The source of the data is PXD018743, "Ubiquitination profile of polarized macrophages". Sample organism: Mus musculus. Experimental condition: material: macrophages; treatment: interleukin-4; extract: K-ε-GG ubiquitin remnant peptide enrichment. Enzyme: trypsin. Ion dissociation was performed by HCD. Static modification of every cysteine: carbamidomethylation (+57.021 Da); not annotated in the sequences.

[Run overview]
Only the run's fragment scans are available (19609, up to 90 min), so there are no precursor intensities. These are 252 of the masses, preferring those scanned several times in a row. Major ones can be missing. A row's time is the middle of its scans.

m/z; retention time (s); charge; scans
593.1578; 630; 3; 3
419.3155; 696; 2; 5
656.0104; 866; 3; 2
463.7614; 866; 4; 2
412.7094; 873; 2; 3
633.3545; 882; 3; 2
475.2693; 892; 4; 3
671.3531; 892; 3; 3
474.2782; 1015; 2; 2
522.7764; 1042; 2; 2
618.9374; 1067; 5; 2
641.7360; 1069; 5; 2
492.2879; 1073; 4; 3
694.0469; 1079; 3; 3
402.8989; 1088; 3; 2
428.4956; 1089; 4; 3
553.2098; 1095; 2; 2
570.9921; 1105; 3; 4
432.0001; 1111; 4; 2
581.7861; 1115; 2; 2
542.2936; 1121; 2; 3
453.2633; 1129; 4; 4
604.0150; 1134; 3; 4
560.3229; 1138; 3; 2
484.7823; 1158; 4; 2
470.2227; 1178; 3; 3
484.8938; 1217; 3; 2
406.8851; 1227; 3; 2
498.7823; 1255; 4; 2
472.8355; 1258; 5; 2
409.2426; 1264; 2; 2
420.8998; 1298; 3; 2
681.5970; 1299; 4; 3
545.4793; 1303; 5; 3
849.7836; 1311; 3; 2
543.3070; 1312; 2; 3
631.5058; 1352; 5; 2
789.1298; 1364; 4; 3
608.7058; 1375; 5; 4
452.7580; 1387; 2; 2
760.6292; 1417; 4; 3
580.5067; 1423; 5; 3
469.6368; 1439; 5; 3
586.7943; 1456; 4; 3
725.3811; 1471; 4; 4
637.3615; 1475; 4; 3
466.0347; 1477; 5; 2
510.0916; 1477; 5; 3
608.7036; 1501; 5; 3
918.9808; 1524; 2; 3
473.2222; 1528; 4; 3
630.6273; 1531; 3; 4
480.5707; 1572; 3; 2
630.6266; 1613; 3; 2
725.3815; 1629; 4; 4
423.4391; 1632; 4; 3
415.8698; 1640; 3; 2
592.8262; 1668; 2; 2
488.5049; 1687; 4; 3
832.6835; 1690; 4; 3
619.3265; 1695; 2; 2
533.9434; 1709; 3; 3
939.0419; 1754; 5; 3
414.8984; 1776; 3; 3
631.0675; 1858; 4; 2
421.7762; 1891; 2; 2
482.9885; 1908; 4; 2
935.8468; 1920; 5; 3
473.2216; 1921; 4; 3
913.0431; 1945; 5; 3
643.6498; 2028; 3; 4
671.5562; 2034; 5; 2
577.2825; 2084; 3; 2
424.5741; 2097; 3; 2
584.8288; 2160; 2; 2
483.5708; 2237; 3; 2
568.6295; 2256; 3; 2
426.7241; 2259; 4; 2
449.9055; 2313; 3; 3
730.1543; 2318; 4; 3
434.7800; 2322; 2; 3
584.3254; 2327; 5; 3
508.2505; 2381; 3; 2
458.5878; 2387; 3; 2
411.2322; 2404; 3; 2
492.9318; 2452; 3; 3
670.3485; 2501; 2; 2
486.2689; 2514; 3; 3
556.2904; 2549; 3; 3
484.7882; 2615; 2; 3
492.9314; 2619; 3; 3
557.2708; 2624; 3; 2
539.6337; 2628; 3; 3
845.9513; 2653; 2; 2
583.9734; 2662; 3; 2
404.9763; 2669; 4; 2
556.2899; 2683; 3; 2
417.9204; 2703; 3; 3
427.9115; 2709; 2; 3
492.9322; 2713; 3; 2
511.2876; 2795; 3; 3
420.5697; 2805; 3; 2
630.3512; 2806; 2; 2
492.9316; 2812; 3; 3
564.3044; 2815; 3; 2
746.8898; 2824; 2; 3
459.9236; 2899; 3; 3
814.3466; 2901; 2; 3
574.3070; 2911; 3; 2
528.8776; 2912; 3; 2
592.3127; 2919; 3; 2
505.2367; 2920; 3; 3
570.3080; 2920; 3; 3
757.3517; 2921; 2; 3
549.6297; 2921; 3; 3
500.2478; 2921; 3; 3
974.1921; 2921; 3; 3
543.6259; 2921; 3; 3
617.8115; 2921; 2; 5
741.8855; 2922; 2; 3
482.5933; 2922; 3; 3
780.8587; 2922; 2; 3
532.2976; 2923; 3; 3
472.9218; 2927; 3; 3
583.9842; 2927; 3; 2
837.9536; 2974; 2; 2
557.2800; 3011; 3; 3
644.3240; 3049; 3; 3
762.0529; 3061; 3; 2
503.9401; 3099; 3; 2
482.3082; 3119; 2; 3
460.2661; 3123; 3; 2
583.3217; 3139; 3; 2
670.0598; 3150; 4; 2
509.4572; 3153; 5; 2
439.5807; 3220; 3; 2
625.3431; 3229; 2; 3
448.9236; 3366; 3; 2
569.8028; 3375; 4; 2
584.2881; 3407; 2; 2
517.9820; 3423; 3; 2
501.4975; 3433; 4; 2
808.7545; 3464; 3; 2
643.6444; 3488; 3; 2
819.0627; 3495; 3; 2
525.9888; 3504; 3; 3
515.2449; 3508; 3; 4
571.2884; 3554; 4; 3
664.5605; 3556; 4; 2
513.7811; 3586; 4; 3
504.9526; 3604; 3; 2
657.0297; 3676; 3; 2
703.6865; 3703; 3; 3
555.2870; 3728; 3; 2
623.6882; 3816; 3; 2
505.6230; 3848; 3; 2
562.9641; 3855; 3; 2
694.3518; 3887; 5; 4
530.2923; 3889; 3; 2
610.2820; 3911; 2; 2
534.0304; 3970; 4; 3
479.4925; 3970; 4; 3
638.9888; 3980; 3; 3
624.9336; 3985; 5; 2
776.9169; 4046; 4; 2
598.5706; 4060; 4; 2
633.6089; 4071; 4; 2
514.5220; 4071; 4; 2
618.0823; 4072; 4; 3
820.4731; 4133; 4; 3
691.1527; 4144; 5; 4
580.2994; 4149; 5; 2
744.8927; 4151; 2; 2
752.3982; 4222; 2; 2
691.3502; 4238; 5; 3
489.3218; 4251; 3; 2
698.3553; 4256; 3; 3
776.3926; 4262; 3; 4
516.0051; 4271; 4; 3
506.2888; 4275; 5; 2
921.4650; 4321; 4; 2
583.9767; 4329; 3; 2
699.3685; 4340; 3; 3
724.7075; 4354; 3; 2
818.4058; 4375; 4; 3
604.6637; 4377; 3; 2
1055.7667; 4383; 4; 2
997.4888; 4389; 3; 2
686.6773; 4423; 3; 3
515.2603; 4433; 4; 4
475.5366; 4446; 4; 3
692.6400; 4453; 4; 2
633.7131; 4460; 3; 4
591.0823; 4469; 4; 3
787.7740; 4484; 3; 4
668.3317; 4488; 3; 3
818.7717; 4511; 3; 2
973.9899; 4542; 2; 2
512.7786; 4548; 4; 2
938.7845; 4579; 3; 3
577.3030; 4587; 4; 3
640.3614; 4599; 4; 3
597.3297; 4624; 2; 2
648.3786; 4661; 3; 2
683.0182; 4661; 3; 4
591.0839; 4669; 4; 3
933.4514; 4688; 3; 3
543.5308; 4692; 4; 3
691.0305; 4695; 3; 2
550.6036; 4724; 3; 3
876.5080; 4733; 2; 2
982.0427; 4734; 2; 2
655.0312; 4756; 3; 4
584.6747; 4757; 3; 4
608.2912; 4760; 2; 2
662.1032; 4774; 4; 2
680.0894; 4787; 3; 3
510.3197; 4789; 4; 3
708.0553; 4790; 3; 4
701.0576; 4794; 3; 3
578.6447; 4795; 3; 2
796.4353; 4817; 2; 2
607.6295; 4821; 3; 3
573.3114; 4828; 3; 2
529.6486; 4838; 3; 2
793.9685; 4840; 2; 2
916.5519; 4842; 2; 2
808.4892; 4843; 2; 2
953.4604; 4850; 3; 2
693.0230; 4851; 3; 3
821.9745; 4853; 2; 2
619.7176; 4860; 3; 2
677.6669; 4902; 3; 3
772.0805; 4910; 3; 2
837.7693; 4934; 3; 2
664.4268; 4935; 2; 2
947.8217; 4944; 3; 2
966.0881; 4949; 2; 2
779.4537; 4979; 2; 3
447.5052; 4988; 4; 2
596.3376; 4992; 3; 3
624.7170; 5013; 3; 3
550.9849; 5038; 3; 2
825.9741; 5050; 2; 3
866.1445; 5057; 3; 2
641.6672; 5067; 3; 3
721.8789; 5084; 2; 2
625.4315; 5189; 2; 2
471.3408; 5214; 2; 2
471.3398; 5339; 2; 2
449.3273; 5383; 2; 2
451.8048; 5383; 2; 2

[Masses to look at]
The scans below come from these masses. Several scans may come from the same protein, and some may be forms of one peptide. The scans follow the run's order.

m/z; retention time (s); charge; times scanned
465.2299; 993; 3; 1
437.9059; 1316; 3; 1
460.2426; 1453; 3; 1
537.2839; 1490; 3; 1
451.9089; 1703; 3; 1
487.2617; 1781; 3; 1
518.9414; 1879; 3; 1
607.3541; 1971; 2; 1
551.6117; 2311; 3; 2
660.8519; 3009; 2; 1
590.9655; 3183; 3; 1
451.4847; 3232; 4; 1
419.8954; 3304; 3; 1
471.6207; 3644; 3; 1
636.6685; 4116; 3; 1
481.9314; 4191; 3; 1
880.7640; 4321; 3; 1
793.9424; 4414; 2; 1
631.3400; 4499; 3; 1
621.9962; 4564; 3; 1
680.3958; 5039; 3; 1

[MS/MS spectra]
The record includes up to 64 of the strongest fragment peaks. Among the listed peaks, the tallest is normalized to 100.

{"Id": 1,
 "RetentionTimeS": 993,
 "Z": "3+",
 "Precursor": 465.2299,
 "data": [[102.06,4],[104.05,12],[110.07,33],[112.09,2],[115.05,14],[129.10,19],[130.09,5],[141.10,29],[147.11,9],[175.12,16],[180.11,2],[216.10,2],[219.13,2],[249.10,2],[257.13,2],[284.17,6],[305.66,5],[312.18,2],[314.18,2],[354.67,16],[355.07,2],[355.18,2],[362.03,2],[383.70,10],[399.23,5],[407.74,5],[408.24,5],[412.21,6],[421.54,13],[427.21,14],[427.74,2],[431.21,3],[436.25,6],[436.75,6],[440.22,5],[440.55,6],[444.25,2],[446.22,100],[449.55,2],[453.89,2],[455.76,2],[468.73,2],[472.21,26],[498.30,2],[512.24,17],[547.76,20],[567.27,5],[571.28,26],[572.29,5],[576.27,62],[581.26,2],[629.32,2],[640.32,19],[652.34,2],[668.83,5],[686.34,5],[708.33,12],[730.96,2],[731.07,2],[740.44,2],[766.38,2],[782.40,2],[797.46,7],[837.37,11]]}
Matched peaks:
175.12 y1 +R
312.18 y2 +H
472.21 y3 +C
571.28 y4 +V
708.33 y5 +H
354.67 y5²⁺
837.37 y6 +E
468.73 y7²⁺ +V
512.24 y8²⁺ +S
547.76 y9²⁺ +A
576.27 y10²⁺ +G
686.34 b6
412.21 b7²⁺ +H
567.27 y10-H2O²⁺
440.22 b4-H2O
216.10 internal GAS
102.06 imm. E
110.07 imm. H
112.09 imm. R-NH3
Peptide call: K(gg)GASVEHVCHR
Confidence in the match: 0.99
Protein: Developmentally-regulated GTP-binding protein 2 (Drg2, Q9QXB9)

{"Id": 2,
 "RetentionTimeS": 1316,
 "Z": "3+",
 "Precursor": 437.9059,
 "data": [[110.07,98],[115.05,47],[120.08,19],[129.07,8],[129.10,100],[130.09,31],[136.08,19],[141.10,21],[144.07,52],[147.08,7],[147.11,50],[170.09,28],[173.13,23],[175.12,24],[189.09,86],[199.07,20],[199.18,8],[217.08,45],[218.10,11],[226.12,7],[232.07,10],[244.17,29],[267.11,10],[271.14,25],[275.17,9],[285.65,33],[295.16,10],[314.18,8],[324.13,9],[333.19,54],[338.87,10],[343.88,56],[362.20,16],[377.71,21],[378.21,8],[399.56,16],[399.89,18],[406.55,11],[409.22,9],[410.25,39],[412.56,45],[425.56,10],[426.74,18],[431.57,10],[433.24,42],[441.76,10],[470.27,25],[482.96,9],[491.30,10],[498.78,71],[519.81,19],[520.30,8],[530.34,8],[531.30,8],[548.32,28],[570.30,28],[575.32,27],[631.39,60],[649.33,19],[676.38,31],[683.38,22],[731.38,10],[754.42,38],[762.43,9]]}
Matched peaks:
147.11 y1 +K
275.17 y3 +GA
362.20 y4 +S
433.24 y5 +A
570.30 y6 +H
285.65 y6²⁺
683.38 y7 +L
754.42 y8 +A
377.71 y8²⁺
498.78 y9²⁺ +K(gg)
548.32 y10²⁺ +V
217.08 b2 +DT
129.10 y1-H2O
130.09 y1-NH3
333.19 y7-H2O²⁺
199.07 b2-H2O
189.09 a2
129.07 internal GA
314.18 internal K(gg)A
409.22 internal LHAS
110.07 imm. H
Peptide call: DTVK(gg)ALHASGAK
Confidence in the match: 0.99
Protein: Carbonyl reductase [NADPH] 2 (Cbr2, P08074)

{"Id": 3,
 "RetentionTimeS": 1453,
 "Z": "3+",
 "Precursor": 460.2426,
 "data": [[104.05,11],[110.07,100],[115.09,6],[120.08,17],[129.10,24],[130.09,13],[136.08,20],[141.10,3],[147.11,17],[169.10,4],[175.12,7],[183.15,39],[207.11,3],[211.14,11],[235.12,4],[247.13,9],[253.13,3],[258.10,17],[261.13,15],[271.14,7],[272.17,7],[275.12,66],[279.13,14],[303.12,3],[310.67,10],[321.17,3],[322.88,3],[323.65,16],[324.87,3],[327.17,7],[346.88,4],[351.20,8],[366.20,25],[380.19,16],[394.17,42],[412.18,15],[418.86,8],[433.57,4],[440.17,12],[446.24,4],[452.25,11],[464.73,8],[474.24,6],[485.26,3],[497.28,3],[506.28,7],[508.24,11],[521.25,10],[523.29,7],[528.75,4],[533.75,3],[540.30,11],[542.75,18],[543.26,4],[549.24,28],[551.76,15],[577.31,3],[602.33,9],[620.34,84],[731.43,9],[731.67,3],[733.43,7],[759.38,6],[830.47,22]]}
Matched peaks:
147.11 y1 +K
351.20 y3 +GF
452.25 y4 +T
523.29 y5 +A
620.34 y6 +P
310.67 y6²⁺
733.43 y7 +L
830.47 y8 +P
275.12 b2 +HH
412.18 b3 +H
549.24 b4 +H
323.65 b5²⁺ +P
759.38 b6 +L
380.19 b6²⁺
129.10 y1-H2O
130.09 y1-NH3
602.33 y6-H2O
394.17 b3-H2O
247.13 a2
521.25 a4
141.10 internal PA-CO
169.10 internal PA
183.15 internal PL-CO
211.14 internal PL
235.12 internal HP
327.17 internal PATG
485.26 internal HHPL
110.07 imm. H
120.08 imm. F
Peptide call: HHHHPLPATGFK
Confidence in the match: 0.99
Protein: 7SK snRNA methylphosphate capping enzyme (Mepce, Q8K3A9)

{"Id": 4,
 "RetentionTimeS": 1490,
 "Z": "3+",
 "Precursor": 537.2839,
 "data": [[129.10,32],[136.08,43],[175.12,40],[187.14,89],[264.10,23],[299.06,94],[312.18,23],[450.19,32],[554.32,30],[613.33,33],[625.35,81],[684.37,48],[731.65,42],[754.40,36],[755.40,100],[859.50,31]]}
Matched peaks:
175.12 y1 +R
312.18 y2 +H
554.32 y3 +K(gg)
625.35 y4 +A
754.40 y5 +E
613.33 b5
684.37 b6 +A
755.40 b7 +A
Peptide call: IRDIDAATEAK(gg)HR
Confidence in the match: 0.99
Protein: Oxysterol-binding protein-related protein 9 (Osbpl9, A2A8Z1)

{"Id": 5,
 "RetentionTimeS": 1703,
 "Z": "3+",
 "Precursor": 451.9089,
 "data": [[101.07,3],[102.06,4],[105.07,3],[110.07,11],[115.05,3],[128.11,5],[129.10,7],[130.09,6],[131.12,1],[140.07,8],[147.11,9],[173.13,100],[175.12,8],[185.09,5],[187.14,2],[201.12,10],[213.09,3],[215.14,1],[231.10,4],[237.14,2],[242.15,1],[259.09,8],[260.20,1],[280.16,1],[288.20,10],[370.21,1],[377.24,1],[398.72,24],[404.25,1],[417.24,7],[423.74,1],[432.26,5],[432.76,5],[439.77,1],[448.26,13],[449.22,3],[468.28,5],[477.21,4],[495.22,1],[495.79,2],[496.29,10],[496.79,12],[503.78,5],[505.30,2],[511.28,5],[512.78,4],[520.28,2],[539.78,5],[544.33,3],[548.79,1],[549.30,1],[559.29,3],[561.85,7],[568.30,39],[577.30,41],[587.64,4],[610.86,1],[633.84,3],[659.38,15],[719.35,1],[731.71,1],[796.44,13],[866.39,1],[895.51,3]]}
Matched peaks:
175.12 y1 +R
288.20 y2 +I
417.24 y3 +E
659.38 y4 +K(gg)
796.44 y5 +H
398.72 y5²⁺
895.51 y6 +V
448.26 y6²⁺
512.78 y7²⁺ +E
577.30 y8²⁺ +E
633.84 y9²⁺ +I
201.12 b2 +SI
503.78 y7-H2O²⁺
568.30 y8-H2O²⁺
173.13 a2
231.10 internal EE-CO
237.14 internal VH
259.09 internal EE
495.22 internal EEVH
102.06 imm. E
110.07 imm. H
Peptide call: SIEEVHK(gg)EIR
Confidence in the match: 0.99
Protein: Thymidylate kinase (Dtymk, P97930)

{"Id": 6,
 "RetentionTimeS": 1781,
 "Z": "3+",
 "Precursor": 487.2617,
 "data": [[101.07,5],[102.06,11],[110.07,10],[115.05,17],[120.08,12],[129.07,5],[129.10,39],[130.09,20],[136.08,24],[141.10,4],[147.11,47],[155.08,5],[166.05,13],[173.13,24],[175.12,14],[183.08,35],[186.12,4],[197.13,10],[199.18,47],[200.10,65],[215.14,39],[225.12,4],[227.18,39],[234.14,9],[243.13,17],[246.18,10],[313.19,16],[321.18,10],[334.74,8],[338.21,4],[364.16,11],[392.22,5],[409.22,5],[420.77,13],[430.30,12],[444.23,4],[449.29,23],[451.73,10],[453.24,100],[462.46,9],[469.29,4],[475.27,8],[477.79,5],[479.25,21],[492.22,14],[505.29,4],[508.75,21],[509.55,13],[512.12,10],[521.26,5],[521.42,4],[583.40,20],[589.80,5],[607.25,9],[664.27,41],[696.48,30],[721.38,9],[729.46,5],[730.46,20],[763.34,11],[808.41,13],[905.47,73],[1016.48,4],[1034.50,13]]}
Matched peaks:
147.11 y1 +K
234.14 y2 +S
321.18 y3 +S
392.22 y4 +A
479.25 y5 +S
721.38 y6 +K(gg)
808.41 y7 +S
905.47 y8 +P
453.24 y8²⁺
200.10 b2 +AQ
313.19 b3 +L
129.10 y1-H2O
130.09 y1-NH3
444.23 y8-H2O²⁺
508.75 y9-H2O²⁺
183.08 b2-NH3
199.18 internal LL-CO
215.14 internal LE-CO
225.12 internal LE-H2O
227.18 internal LL
243.13 internal LE
101.07 imm. Q
102.06 imm. E
Peptide call: AQLLEPSK(gg)SASSK
Confidence in the match: 0.99
Protein: Developmentally-regulated GTP-binding protein 2 (Drg2, Q9QXB9)

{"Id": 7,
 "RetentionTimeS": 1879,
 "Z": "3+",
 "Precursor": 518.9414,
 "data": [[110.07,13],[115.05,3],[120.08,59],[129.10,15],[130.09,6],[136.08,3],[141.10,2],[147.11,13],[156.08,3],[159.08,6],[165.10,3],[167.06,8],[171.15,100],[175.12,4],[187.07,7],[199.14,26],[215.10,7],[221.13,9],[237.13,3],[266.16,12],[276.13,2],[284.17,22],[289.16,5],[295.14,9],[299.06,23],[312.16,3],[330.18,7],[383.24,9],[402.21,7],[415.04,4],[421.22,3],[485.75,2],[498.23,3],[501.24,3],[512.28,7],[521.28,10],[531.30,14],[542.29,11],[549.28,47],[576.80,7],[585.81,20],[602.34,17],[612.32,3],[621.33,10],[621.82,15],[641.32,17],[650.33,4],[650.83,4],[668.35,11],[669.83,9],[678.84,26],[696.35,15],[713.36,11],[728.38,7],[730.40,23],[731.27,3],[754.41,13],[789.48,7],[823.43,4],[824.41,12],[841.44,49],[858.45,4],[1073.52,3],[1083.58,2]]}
Matched peaks:
147.11 y1 +K
284.17 y2 +H
383.24 y3 +V
512.28 y4 +E
641.32 y5 +E
754.41 y6 +I
841.44 y7 +S
421.22 y7²⁺
1083.58 y8 +K(gg)
542.29 y8²⁺
585.81 y9²⁺ +S
621.33 y10²⁺ +A
678.84 y11²⁺ +D
728.38 y12²⁺ +V
199.14 b2 +VV
129.10 y1-H2O
130.09 y1-NH3
266.16 y2-H2O
312.16 y5-H2O²⁺
823.43 y7-H2O
824.41 y7-NH3
576.80 y9-H2O²⁺
612.32 y10-H2O²⁺
669.83 y11-H2O²⁺
696.35 b12-NH3²⁺
171.15 a2
159.08 internal AS
187.07 internal DA
215.10 internal VD
237.13 internal VH
330.18 internal SK(gg)
110.07 imm. H
Peptide call: VVDASK(gg)SIEEVHK
Confidence in the match: 0.99
Protein: Thymidylate kinase (Dtymk, P97930)

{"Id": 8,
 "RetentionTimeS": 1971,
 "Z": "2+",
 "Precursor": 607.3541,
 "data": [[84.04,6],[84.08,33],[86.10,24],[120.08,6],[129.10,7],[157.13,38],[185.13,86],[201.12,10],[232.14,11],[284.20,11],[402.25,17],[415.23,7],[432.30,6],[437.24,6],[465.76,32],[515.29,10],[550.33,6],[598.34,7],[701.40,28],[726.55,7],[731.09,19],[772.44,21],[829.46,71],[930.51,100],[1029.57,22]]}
Matched peaks:
232.14 y2 +GR
402.25 y4 +GI
701.40 y6 +GK(gg)
772.44 y7 +A
829.46 y8 +G
415.23 y8²⁺
930.51 y9 +T
465.76 y9²⁺
1029.57 y10 +V
515.29 y10²⁺
185.13 b2 +AL
284.20 b3 +V
157.13 a2
598.34 precursor-H2O²⁺
201.12 internal VT
86.10 imm. L/I
Peptide call: ALVTGAGK(gg)GIGR
Confidence in the match: 0.99
Protein: Carbonyl reductase [NADPH] 2 (Cbr2, P08074) (or a close relative)

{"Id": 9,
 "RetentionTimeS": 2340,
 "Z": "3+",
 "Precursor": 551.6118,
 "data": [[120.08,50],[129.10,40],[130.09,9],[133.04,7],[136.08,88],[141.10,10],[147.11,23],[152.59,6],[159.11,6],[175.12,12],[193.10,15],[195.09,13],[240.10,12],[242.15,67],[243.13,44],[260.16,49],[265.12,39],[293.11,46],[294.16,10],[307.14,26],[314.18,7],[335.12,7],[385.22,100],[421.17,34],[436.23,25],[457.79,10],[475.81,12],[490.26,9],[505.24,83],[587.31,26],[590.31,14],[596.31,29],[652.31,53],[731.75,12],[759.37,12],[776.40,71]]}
Matched peaks:
147.11 y1 +K
307.14 y2 +C
505.24 y4 +PT
652.31 y5 +F
385.22 b3 +RID
596.31 b5 +PN
759.37 b6 +Y
129.10 y1-H2O
130.09 y1-NH3
120.08 imm. F
133.04 imm. C(cam)
136.08 imm. Y
Peptide call: RIDPNYK(gg)FPTCK
Confidence in the match: 0.99
Protein: Triacylglycerol hydrolase DDHD2 (Ddhd2, Q80Y98)

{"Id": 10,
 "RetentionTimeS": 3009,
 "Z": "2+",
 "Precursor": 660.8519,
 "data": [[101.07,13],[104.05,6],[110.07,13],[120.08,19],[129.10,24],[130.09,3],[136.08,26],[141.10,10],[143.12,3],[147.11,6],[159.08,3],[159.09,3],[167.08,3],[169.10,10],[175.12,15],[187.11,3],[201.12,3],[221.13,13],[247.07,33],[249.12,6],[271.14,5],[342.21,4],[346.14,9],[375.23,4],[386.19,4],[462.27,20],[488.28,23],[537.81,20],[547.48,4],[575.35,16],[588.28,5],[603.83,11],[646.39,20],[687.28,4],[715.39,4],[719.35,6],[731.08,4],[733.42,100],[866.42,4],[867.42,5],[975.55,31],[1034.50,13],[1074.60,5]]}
Matched peaks:
175.12 y1 +R
375.23 y3 +TV
462.27 y4 +S
575.35 y5 +L
646.39 y6 +A
733.42 y7 +S
975.55 y8 +K(gg)
488.28 y8²⁺
537.81 y9²⁺ +V
247.07 b2 +MD
346.14 b3 +V
588.28 b4 +K(gg)
159.08 internal SA
201.12 internal LS
342.21 internal VK(gg)
104.05 imm. M
Peptide call: MDVK(gg)SALSTVR
Confidence in the match: 0.99
Protein: Dual specificity protein phosphatase 3 (Dusp3, Q9D7X3)

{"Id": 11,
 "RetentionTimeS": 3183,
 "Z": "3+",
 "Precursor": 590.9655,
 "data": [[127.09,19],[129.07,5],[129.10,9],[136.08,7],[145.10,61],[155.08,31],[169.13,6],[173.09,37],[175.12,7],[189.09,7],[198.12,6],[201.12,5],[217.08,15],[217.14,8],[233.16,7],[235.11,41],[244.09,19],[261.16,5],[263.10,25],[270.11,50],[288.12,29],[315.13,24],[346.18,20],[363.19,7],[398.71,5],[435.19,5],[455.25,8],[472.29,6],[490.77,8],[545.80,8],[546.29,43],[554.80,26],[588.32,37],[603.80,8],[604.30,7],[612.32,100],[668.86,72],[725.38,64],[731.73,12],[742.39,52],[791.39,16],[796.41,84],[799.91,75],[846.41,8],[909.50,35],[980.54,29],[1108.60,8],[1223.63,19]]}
Matched peaks:
175.12 y1 +R
346.18 y3 +NG
588.32 y4 +K(gg)
725.38 y5 +H
363.19 y5²⁺
796.41 y6 +A
398.71 y6²⁺
909.50 y7 +L
455.25 y7²⁺
980.54 y8 +A
490.77 y8²⁺
1108.60 y9 +Q
554.80 y9²⁺
1223.63 y10 +D
612.32 y10²⁺
668.86 y11²⁺ +I
742.39 y12²⁺ +F
799.91 y13²⁺ +D
173.09 b2 +AT
288.12 b3 +D
435.19 b4 +F
546.29 y9-NH3²⁺
603.80 y10-NH3²⁺
791.39 y13-NH3²⁺
155.08 b2-H2O
270.11 b3-H2O
145.10 a2
189.09 internal TD-CO
217.08 internal TD
233.16 internal FI-CO
235.11 internal DF-CO
244.09 internal DQ
261.16 internal FI
263.10 internal DF
315.13 internal DQA
Peptide call: ATDFIDQALAHK(gg)NGR
Confidence in the match: 0.99
Protein: Dual specificity protein phosphatase 3 (Dusp3, Q9D7X3)

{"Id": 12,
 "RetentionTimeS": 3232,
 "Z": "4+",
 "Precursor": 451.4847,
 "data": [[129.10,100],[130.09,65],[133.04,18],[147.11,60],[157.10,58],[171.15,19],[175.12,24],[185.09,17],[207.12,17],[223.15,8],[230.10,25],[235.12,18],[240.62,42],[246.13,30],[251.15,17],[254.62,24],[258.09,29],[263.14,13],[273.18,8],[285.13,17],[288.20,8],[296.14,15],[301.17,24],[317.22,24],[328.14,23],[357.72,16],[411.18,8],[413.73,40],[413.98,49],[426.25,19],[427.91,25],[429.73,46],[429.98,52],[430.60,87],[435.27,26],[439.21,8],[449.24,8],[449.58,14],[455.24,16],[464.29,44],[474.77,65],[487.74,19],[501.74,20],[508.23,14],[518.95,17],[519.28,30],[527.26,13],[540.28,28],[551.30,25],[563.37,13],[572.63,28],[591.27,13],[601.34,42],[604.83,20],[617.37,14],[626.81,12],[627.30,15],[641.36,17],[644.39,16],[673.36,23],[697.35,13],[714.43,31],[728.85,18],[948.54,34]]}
Matched peaks: none
Peptide call: unidentified

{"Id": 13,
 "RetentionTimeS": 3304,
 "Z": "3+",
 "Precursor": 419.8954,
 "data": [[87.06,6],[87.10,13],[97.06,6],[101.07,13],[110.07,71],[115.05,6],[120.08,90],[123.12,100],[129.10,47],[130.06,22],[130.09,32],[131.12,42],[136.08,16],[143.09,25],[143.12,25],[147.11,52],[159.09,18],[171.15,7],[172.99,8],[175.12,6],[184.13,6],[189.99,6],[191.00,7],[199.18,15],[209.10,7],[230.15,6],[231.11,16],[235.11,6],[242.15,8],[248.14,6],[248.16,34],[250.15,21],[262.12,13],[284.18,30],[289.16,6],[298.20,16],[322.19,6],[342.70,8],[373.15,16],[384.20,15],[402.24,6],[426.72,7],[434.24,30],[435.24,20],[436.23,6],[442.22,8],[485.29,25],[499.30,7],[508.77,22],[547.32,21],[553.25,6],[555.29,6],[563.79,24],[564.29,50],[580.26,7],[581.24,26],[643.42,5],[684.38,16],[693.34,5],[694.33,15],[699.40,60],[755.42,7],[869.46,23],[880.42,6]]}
Matched peaks:
147.11 y1 +K
248.16 y2 +T
434.24 y3 +W
547.32 y4 +I
684.38 y5 +H
342.70 y5²⁺
755.42 y6 +A
869.46 y7 +N
435.24 y7²⁺
508.77 y8²⁺ +F
242.15 b2 +IQ
129.10 y1-H2O
130.09 y1-NH3
230.15 y2-H2O
426.72 y7-NH3²⁺
563.79 y9-H2O²⁺
564.29 y9-NH3²⁺
693.34 b6-H2O
694.33 b6-NH3
209.10 internal AH
262.12 internal FN
322.19 internal AHI
436.23 internal NAHI
87.06 imm. N
101.07 imm. Q
110.07 imm. H
120.08 imm. F
159.09 imm. W
Peptide call: IQFNAHIWTK
Confidence in the match: 0.99
Protein: Oxysterol-binding protein-related protein 9 (Osbpl9, A2A8Z1)

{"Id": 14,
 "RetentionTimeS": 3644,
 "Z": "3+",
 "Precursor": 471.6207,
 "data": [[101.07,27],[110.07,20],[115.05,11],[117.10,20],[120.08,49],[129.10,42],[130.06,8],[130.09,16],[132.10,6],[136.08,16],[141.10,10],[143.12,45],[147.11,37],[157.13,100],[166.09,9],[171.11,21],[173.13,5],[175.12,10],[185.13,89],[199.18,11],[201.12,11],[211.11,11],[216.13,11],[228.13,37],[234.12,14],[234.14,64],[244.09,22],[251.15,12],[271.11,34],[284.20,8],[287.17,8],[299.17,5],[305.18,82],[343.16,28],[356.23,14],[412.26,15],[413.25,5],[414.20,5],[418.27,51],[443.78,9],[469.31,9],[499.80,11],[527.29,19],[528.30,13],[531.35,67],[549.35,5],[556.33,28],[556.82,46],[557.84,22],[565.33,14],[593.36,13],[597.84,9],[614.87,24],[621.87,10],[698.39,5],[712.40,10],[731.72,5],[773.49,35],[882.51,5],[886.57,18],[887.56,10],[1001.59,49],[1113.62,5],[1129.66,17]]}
Matched peaks:
147.11 y1 +K
234.14 y2 +S
305.18 y3 +A
418.27 y4 +L
531.35 y5 +L
773.49 y6 +K(gg)
886.57 y7 +L
443.78 y7²⁺
1001.59 y8 +D
1129.66 y9 +Q
565.33 y9²⁺
614.87 y10²⁺ +V
185.13 b2 +LA
284.20 b3 +V
412.26 b4 +Q
527.29 b5 +D
882.51 b7 +LK(gg)
129.10 y1-H2O
130.09 y1-NH3
216.13 y2-H2O
287.17 y3-H2O
201.12 y4-NH3²⁺
556.33 y9-H2O²⁺
556.82 y9-NH3²⁺
157.13 a2
143.12 internal AV-CO
171.11 internal AV
228.13 internal VQ
244.09 internal QD
299.17 internal AVQ
343.16 internal VQD
356.23 internal LK(gg)
414.20 internal AVQD
469.31 internal LK(gg)L
101.07 imm. Q
Peptide call: LAVQDLK(gg)LLASK
Confidence in the match: 0.99
Protein: Integrator complex subunit 7 (Ints7, Q7TQK1)

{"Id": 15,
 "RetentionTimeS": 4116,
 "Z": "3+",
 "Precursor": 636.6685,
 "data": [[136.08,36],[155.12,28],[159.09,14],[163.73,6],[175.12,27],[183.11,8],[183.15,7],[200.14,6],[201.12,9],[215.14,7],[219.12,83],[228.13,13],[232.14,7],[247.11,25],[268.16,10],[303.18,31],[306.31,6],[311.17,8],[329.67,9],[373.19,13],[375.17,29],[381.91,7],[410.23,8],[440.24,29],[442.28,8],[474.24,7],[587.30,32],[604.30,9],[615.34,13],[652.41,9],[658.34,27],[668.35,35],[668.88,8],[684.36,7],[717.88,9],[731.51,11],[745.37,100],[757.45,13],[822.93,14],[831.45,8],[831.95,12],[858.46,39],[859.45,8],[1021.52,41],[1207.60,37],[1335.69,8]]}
Matched peaks:
175.12 y1 +R
232.14 y2 +G
303.18 y3 +A
440.24 y4 +H
587.30 y5 +F
658.34 y6 +A
329.67 y6²⁺
745.37 y7 +S
373.19 y7²⁺
858.46 y8 +L
1021.52 y9 +Y
1207.60 y10 +W
604.30 y10²⁺
1335.69 y11 +K
668.35 y11²⁺
717.88 y12²⁺ +V
831.45 y14²⁺ +QV
247.11 b2 +M(ox)V
375.17 b3 +Q
474.24 b4 +V
822.93 y14-NH3²⁺
183.11 b2-CH4SO
311.17 b3-CH4SO
684.36 b6-NH3
219.12 a2
615.34 precursor-CH4SO³⁺
200.14 internal VQ-CO
201.12 internal LS
228.13 internal VQ
136.08 imm. Y
159.09 imm. W
831.95 y14²⁺ M+1
Peptide call: M(ox)VQVVKWYLSAFHAGR
Confidence in the match: 0.99
Protein: Oxysterol-binding protein-related protein 9 (Osbpl9, A2A8Z1)

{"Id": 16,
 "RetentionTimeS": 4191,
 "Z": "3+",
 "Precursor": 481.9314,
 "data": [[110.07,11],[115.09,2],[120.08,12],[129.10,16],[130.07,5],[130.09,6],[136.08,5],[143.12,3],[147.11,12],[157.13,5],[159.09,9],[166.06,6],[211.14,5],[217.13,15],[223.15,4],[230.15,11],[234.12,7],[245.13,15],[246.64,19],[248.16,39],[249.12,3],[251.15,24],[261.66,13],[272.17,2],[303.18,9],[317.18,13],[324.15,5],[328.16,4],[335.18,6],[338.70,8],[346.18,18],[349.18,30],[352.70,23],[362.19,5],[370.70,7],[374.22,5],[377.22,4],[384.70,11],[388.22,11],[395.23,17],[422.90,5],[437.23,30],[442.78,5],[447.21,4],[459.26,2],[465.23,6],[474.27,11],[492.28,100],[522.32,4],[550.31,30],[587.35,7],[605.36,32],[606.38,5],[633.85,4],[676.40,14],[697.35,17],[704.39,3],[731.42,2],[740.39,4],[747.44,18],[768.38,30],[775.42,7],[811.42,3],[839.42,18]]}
Matched peaks:
147.11 y1 +K
248.16 y2 +T
395.23 y3 +F
492.28 y4 +P
246.64 y4²⁺
605.36 y5 +L
303.18 y5²⁺
676.40 y6 +A
747.44 y7 +A
251.15 b2 +IH
437.23 b3 +W
550.31 b4 +L
697.35 b5 +M(ox)
349.18 b5²⁺
768.38 b6 +A
384.70 b6²⁺
839.42 b7 +A
129.10 y1-H2O
130.09 y1-NH3
230.15 y2-H2O
377.22 y3-H2O
474.27 y4-H2O
587.35 y5-H2O
704.39 b6-CH4SO
775.42 b7-CH4SO
223.15 a2
522.32 a4
740.39 a6
811.42 a7
211.14 internal LP
217.13 internal PF-CO
245.13 internal PF
249.12 internal FT
324.15 internal HW
328.16 internal PFT-H2O
346.18 internal PFT
447.21 internal WLM(ox)
459.26 internal LPFT
110.07 imm. H
120.08 imm. F
159.09 imm. W
Peptide call: IHWLM(ox)AALPFTK
Confidence in the match: 0.99
Protein: Protein GPR107 (Gpr107, Q8BUV8)

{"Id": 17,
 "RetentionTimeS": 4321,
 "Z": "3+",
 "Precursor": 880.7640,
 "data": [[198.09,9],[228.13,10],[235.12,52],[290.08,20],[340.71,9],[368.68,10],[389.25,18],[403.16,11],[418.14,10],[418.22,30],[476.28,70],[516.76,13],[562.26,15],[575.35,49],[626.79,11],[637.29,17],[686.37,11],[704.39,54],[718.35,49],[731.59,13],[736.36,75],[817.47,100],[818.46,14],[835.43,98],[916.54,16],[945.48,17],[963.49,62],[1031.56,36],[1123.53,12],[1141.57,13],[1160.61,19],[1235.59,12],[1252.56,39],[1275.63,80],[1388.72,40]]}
Matched peaks:
389.25 y2 +K(gg)K
476.28 y3 +S
575.35 y4 +V
704.39 y5 +E
817.47 y6 +I
916.54 y7 +V
1031.56 y8 +D
1160.61 y9 +E
1275.63 y10 +D
1388.72 y11 +I
235.12 b2 +HP
637.29 b6
736.36 b7 +V
368.68 b7²⁺
835.43 b8 +V
418.22 b8²⁺
963.49 b9 +Q
1123.53 b10 +C
562.26 b10²⁺
1252.56 b11 +E
626.79 b11²⁺
718.35 b7-H2O
945.48 b9-H2O
228.13 internal VQ
290.08 internal CE
403.16 internal CEI
418.14 internal QCE
Peptide call: HPSVESVVQCEIDEDVIEVSK(gg)K
Confidence in the match: 0.99
Protein: Spermidine synthase (Srm, Q64674)

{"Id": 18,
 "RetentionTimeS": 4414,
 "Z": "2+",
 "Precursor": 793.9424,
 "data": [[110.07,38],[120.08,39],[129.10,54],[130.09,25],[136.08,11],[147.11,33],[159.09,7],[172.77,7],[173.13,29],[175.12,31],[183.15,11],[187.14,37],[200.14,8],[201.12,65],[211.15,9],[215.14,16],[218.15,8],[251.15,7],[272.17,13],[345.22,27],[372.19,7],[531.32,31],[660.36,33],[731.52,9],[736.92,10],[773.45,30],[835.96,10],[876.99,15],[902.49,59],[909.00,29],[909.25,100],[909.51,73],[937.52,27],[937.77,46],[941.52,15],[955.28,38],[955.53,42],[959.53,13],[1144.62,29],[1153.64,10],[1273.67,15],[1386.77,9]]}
Matched peaks:
175.12 y1 +R
345.22 y3 +GI
531.32 y5 +SV
660.36 y6 +E
773.45 y7 +L
902.49 y8 +E
1144.62 y9 +K(gg)
1273.67 y10 +E
201.12 b2 +SL
909.51 b7-H2O
173.13 a2
Peptide call: SLLEK(gg)ELESVGIR
Confidence in the match: 0.99
Protein: Developmentally-regulated GTP-binding protein 2 (Drg2, Q9QXB9)

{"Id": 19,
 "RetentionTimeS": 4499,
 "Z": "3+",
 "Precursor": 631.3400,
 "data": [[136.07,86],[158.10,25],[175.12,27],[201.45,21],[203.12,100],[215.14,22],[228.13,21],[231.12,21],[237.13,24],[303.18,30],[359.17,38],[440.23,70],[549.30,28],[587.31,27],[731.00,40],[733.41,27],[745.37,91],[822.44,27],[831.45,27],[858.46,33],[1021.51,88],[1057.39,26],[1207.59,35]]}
Against scan 15, this peptide measures about 15.99 Da lighter. Recurring here: scan 15's y3, y4, y5, y7, y8, y9, y10 and y14²⁺.
Matched peaks:
175.12 y1 +R
303.18 y3 +AG
440.23 y4 +H
587.31 y5 +F
745.37 y7 +SA
858.46 y8 +L
1021.51 y9 +Y
1207.59 y10 +W
831.45 y14²⁺
231.12 b2 +MV
359.17 b3 +Q
203.12 a2
228.13 internal VQ
136.07 imm. Y
Peptide call: MVQVVKWYLSAFHAGR
Confidence in the match: 0.99
Protein: Oxysterol-binding protein-related protein 9 (Osbpl9, A2A8Z1)

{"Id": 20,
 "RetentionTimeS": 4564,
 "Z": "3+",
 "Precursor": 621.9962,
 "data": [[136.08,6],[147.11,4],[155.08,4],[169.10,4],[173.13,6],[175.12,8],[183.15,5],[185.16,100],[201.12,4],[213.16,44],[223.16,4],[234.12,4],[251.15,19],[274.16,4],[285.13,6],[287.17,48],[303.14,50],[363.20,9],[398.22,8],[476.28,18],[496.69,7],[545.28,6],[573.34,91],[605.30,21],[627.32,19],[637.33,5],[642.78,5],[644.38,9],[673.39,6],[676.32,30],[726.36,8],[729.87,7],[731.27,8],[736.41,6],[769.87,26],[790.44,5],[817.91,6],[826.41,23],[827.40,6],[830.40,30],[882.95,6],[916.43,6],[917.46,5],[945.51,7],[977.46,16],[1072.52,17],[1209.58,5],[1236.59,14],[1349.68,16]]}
Matched peaks: none
Peptide call: unknown

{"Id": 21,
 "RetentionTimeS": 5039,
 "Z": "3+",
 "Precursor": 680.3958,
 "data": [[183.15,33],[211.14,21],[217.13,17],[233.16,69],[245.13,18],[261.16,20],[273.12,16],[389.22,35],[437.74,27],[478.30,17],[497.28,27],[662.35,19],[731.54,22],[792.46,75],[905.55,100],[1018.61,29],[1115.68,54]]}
Matched peaks:
478.30 y4
792.46 y7 +INS
905.55 y8 +L
1018.61 y9 +I
1115.68 y10 +P
261.16 b2 +LF
389.22 b3 +Q
662.35 b5-H2O
233.16 a2
183.15 internal PI-CO
211.14 internal PI
217.13 internal PF-CO
245.13 internal PF
273.12 internal NSA
Peptide call: LFQKYPFPILINSAFLK
Confidence in the match: 0.90
Protein: Integrator complex subunit 7 (Ints7, Q7TQK1)

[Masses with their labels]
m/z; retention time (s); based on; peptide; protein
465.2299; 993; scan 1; K(gg)GASVEHVCHR; Drg2
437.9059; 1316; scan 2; DTVK(gg)ALHASGAK; Cbr2
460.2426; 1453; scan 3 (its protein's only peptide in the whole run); HHHHPLPATGFK; Mepce (rests on one peptide)
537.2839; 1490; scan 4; IRDIDAATEAK(gg)HR; Osbpl9
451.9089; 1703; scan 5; SIEEVHK(gg)EIR; Dtymk
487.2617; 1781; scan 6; AQLLEPSK(gg)SASSK; Drg2
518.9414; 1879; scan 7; VVDASK(gg)SIEEVHK; Dtymk
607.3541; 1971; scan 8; ALVTGAGK(gg)GIGR; Cbr2 (or a close relative)
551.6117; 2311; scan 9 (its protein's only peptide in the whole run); RIDPNYK(gg)FPTCK; Ddhd2 (rests on one peptide)
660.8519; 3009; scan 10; MDVK(gg)SALSTVR; Dusp3
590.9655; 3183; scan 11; ATDFIDQALAHK(gg)NGR; Dusp3
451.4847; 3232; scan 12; unknown; -
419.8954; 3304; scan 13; IQFNAHIWTK; Osbpl9
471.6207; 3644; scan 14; LAVQDLK(gg)LLASK; Ints7
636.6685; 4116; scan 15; M(ox)VQVVKWYLSAFHAGR; Osbpl9
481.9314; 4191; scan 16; IHWLM(ox)AALPFTK; Gpr107
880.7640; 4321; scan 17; HPSVESVVQCEIDEDVIEVSK(gg)K; Srm
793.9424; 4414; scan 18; SLLEK(gg)ELESVGIR; Drg2
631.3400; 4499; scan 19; MVQVVKWYLSAFHAGR; Osbpl9
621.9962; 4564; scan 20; unknown; -
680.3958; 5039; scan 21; LFQKYPFPILINSAFLK; Ints7

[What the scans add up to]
- Scans 1, 6 and 18: 3 peptides of Developmentally-regulated GTP-binding protein 2 (Drg2, Q9QXB9). These scans cover residues 39-51, 157-169 and 311-321 of its 364 residues.
- Scans 2 and 8: 2 peptides of Carbonyl reductase [NADPH] 2 (Cbr2, P08074). These scans cover residues 10-33 of its 244 residues. 1 of the peptides could also come from a close relative.
- Scans 4, 13, 15 and 19: 3 peptides of Oxysterol-binding protein-related protein 9 (Osbpl9, A2A8Z1). These scans cover residues 430-445, 517-526 and 678-690 of its 736 residues.
- Scans 5 and 7: 2 peptides of Thymidylate kinase (Dtymk, P97930). These scans cover residues 177-192 of its 212 residues.
- Scans 10 and 11: 2 peptides of Dual specificity protein phosphatase 3 (Dusp3, Q9D7X3). These scans cover residues 105-119 and 145-155 of its 185 residues.
- Scans 14 and 21: 2 peptides of Integrator complex subunit 7 (Ints7, Q7TQK1). These scans cover residues 51-67 and 271-282 of its 966 residues.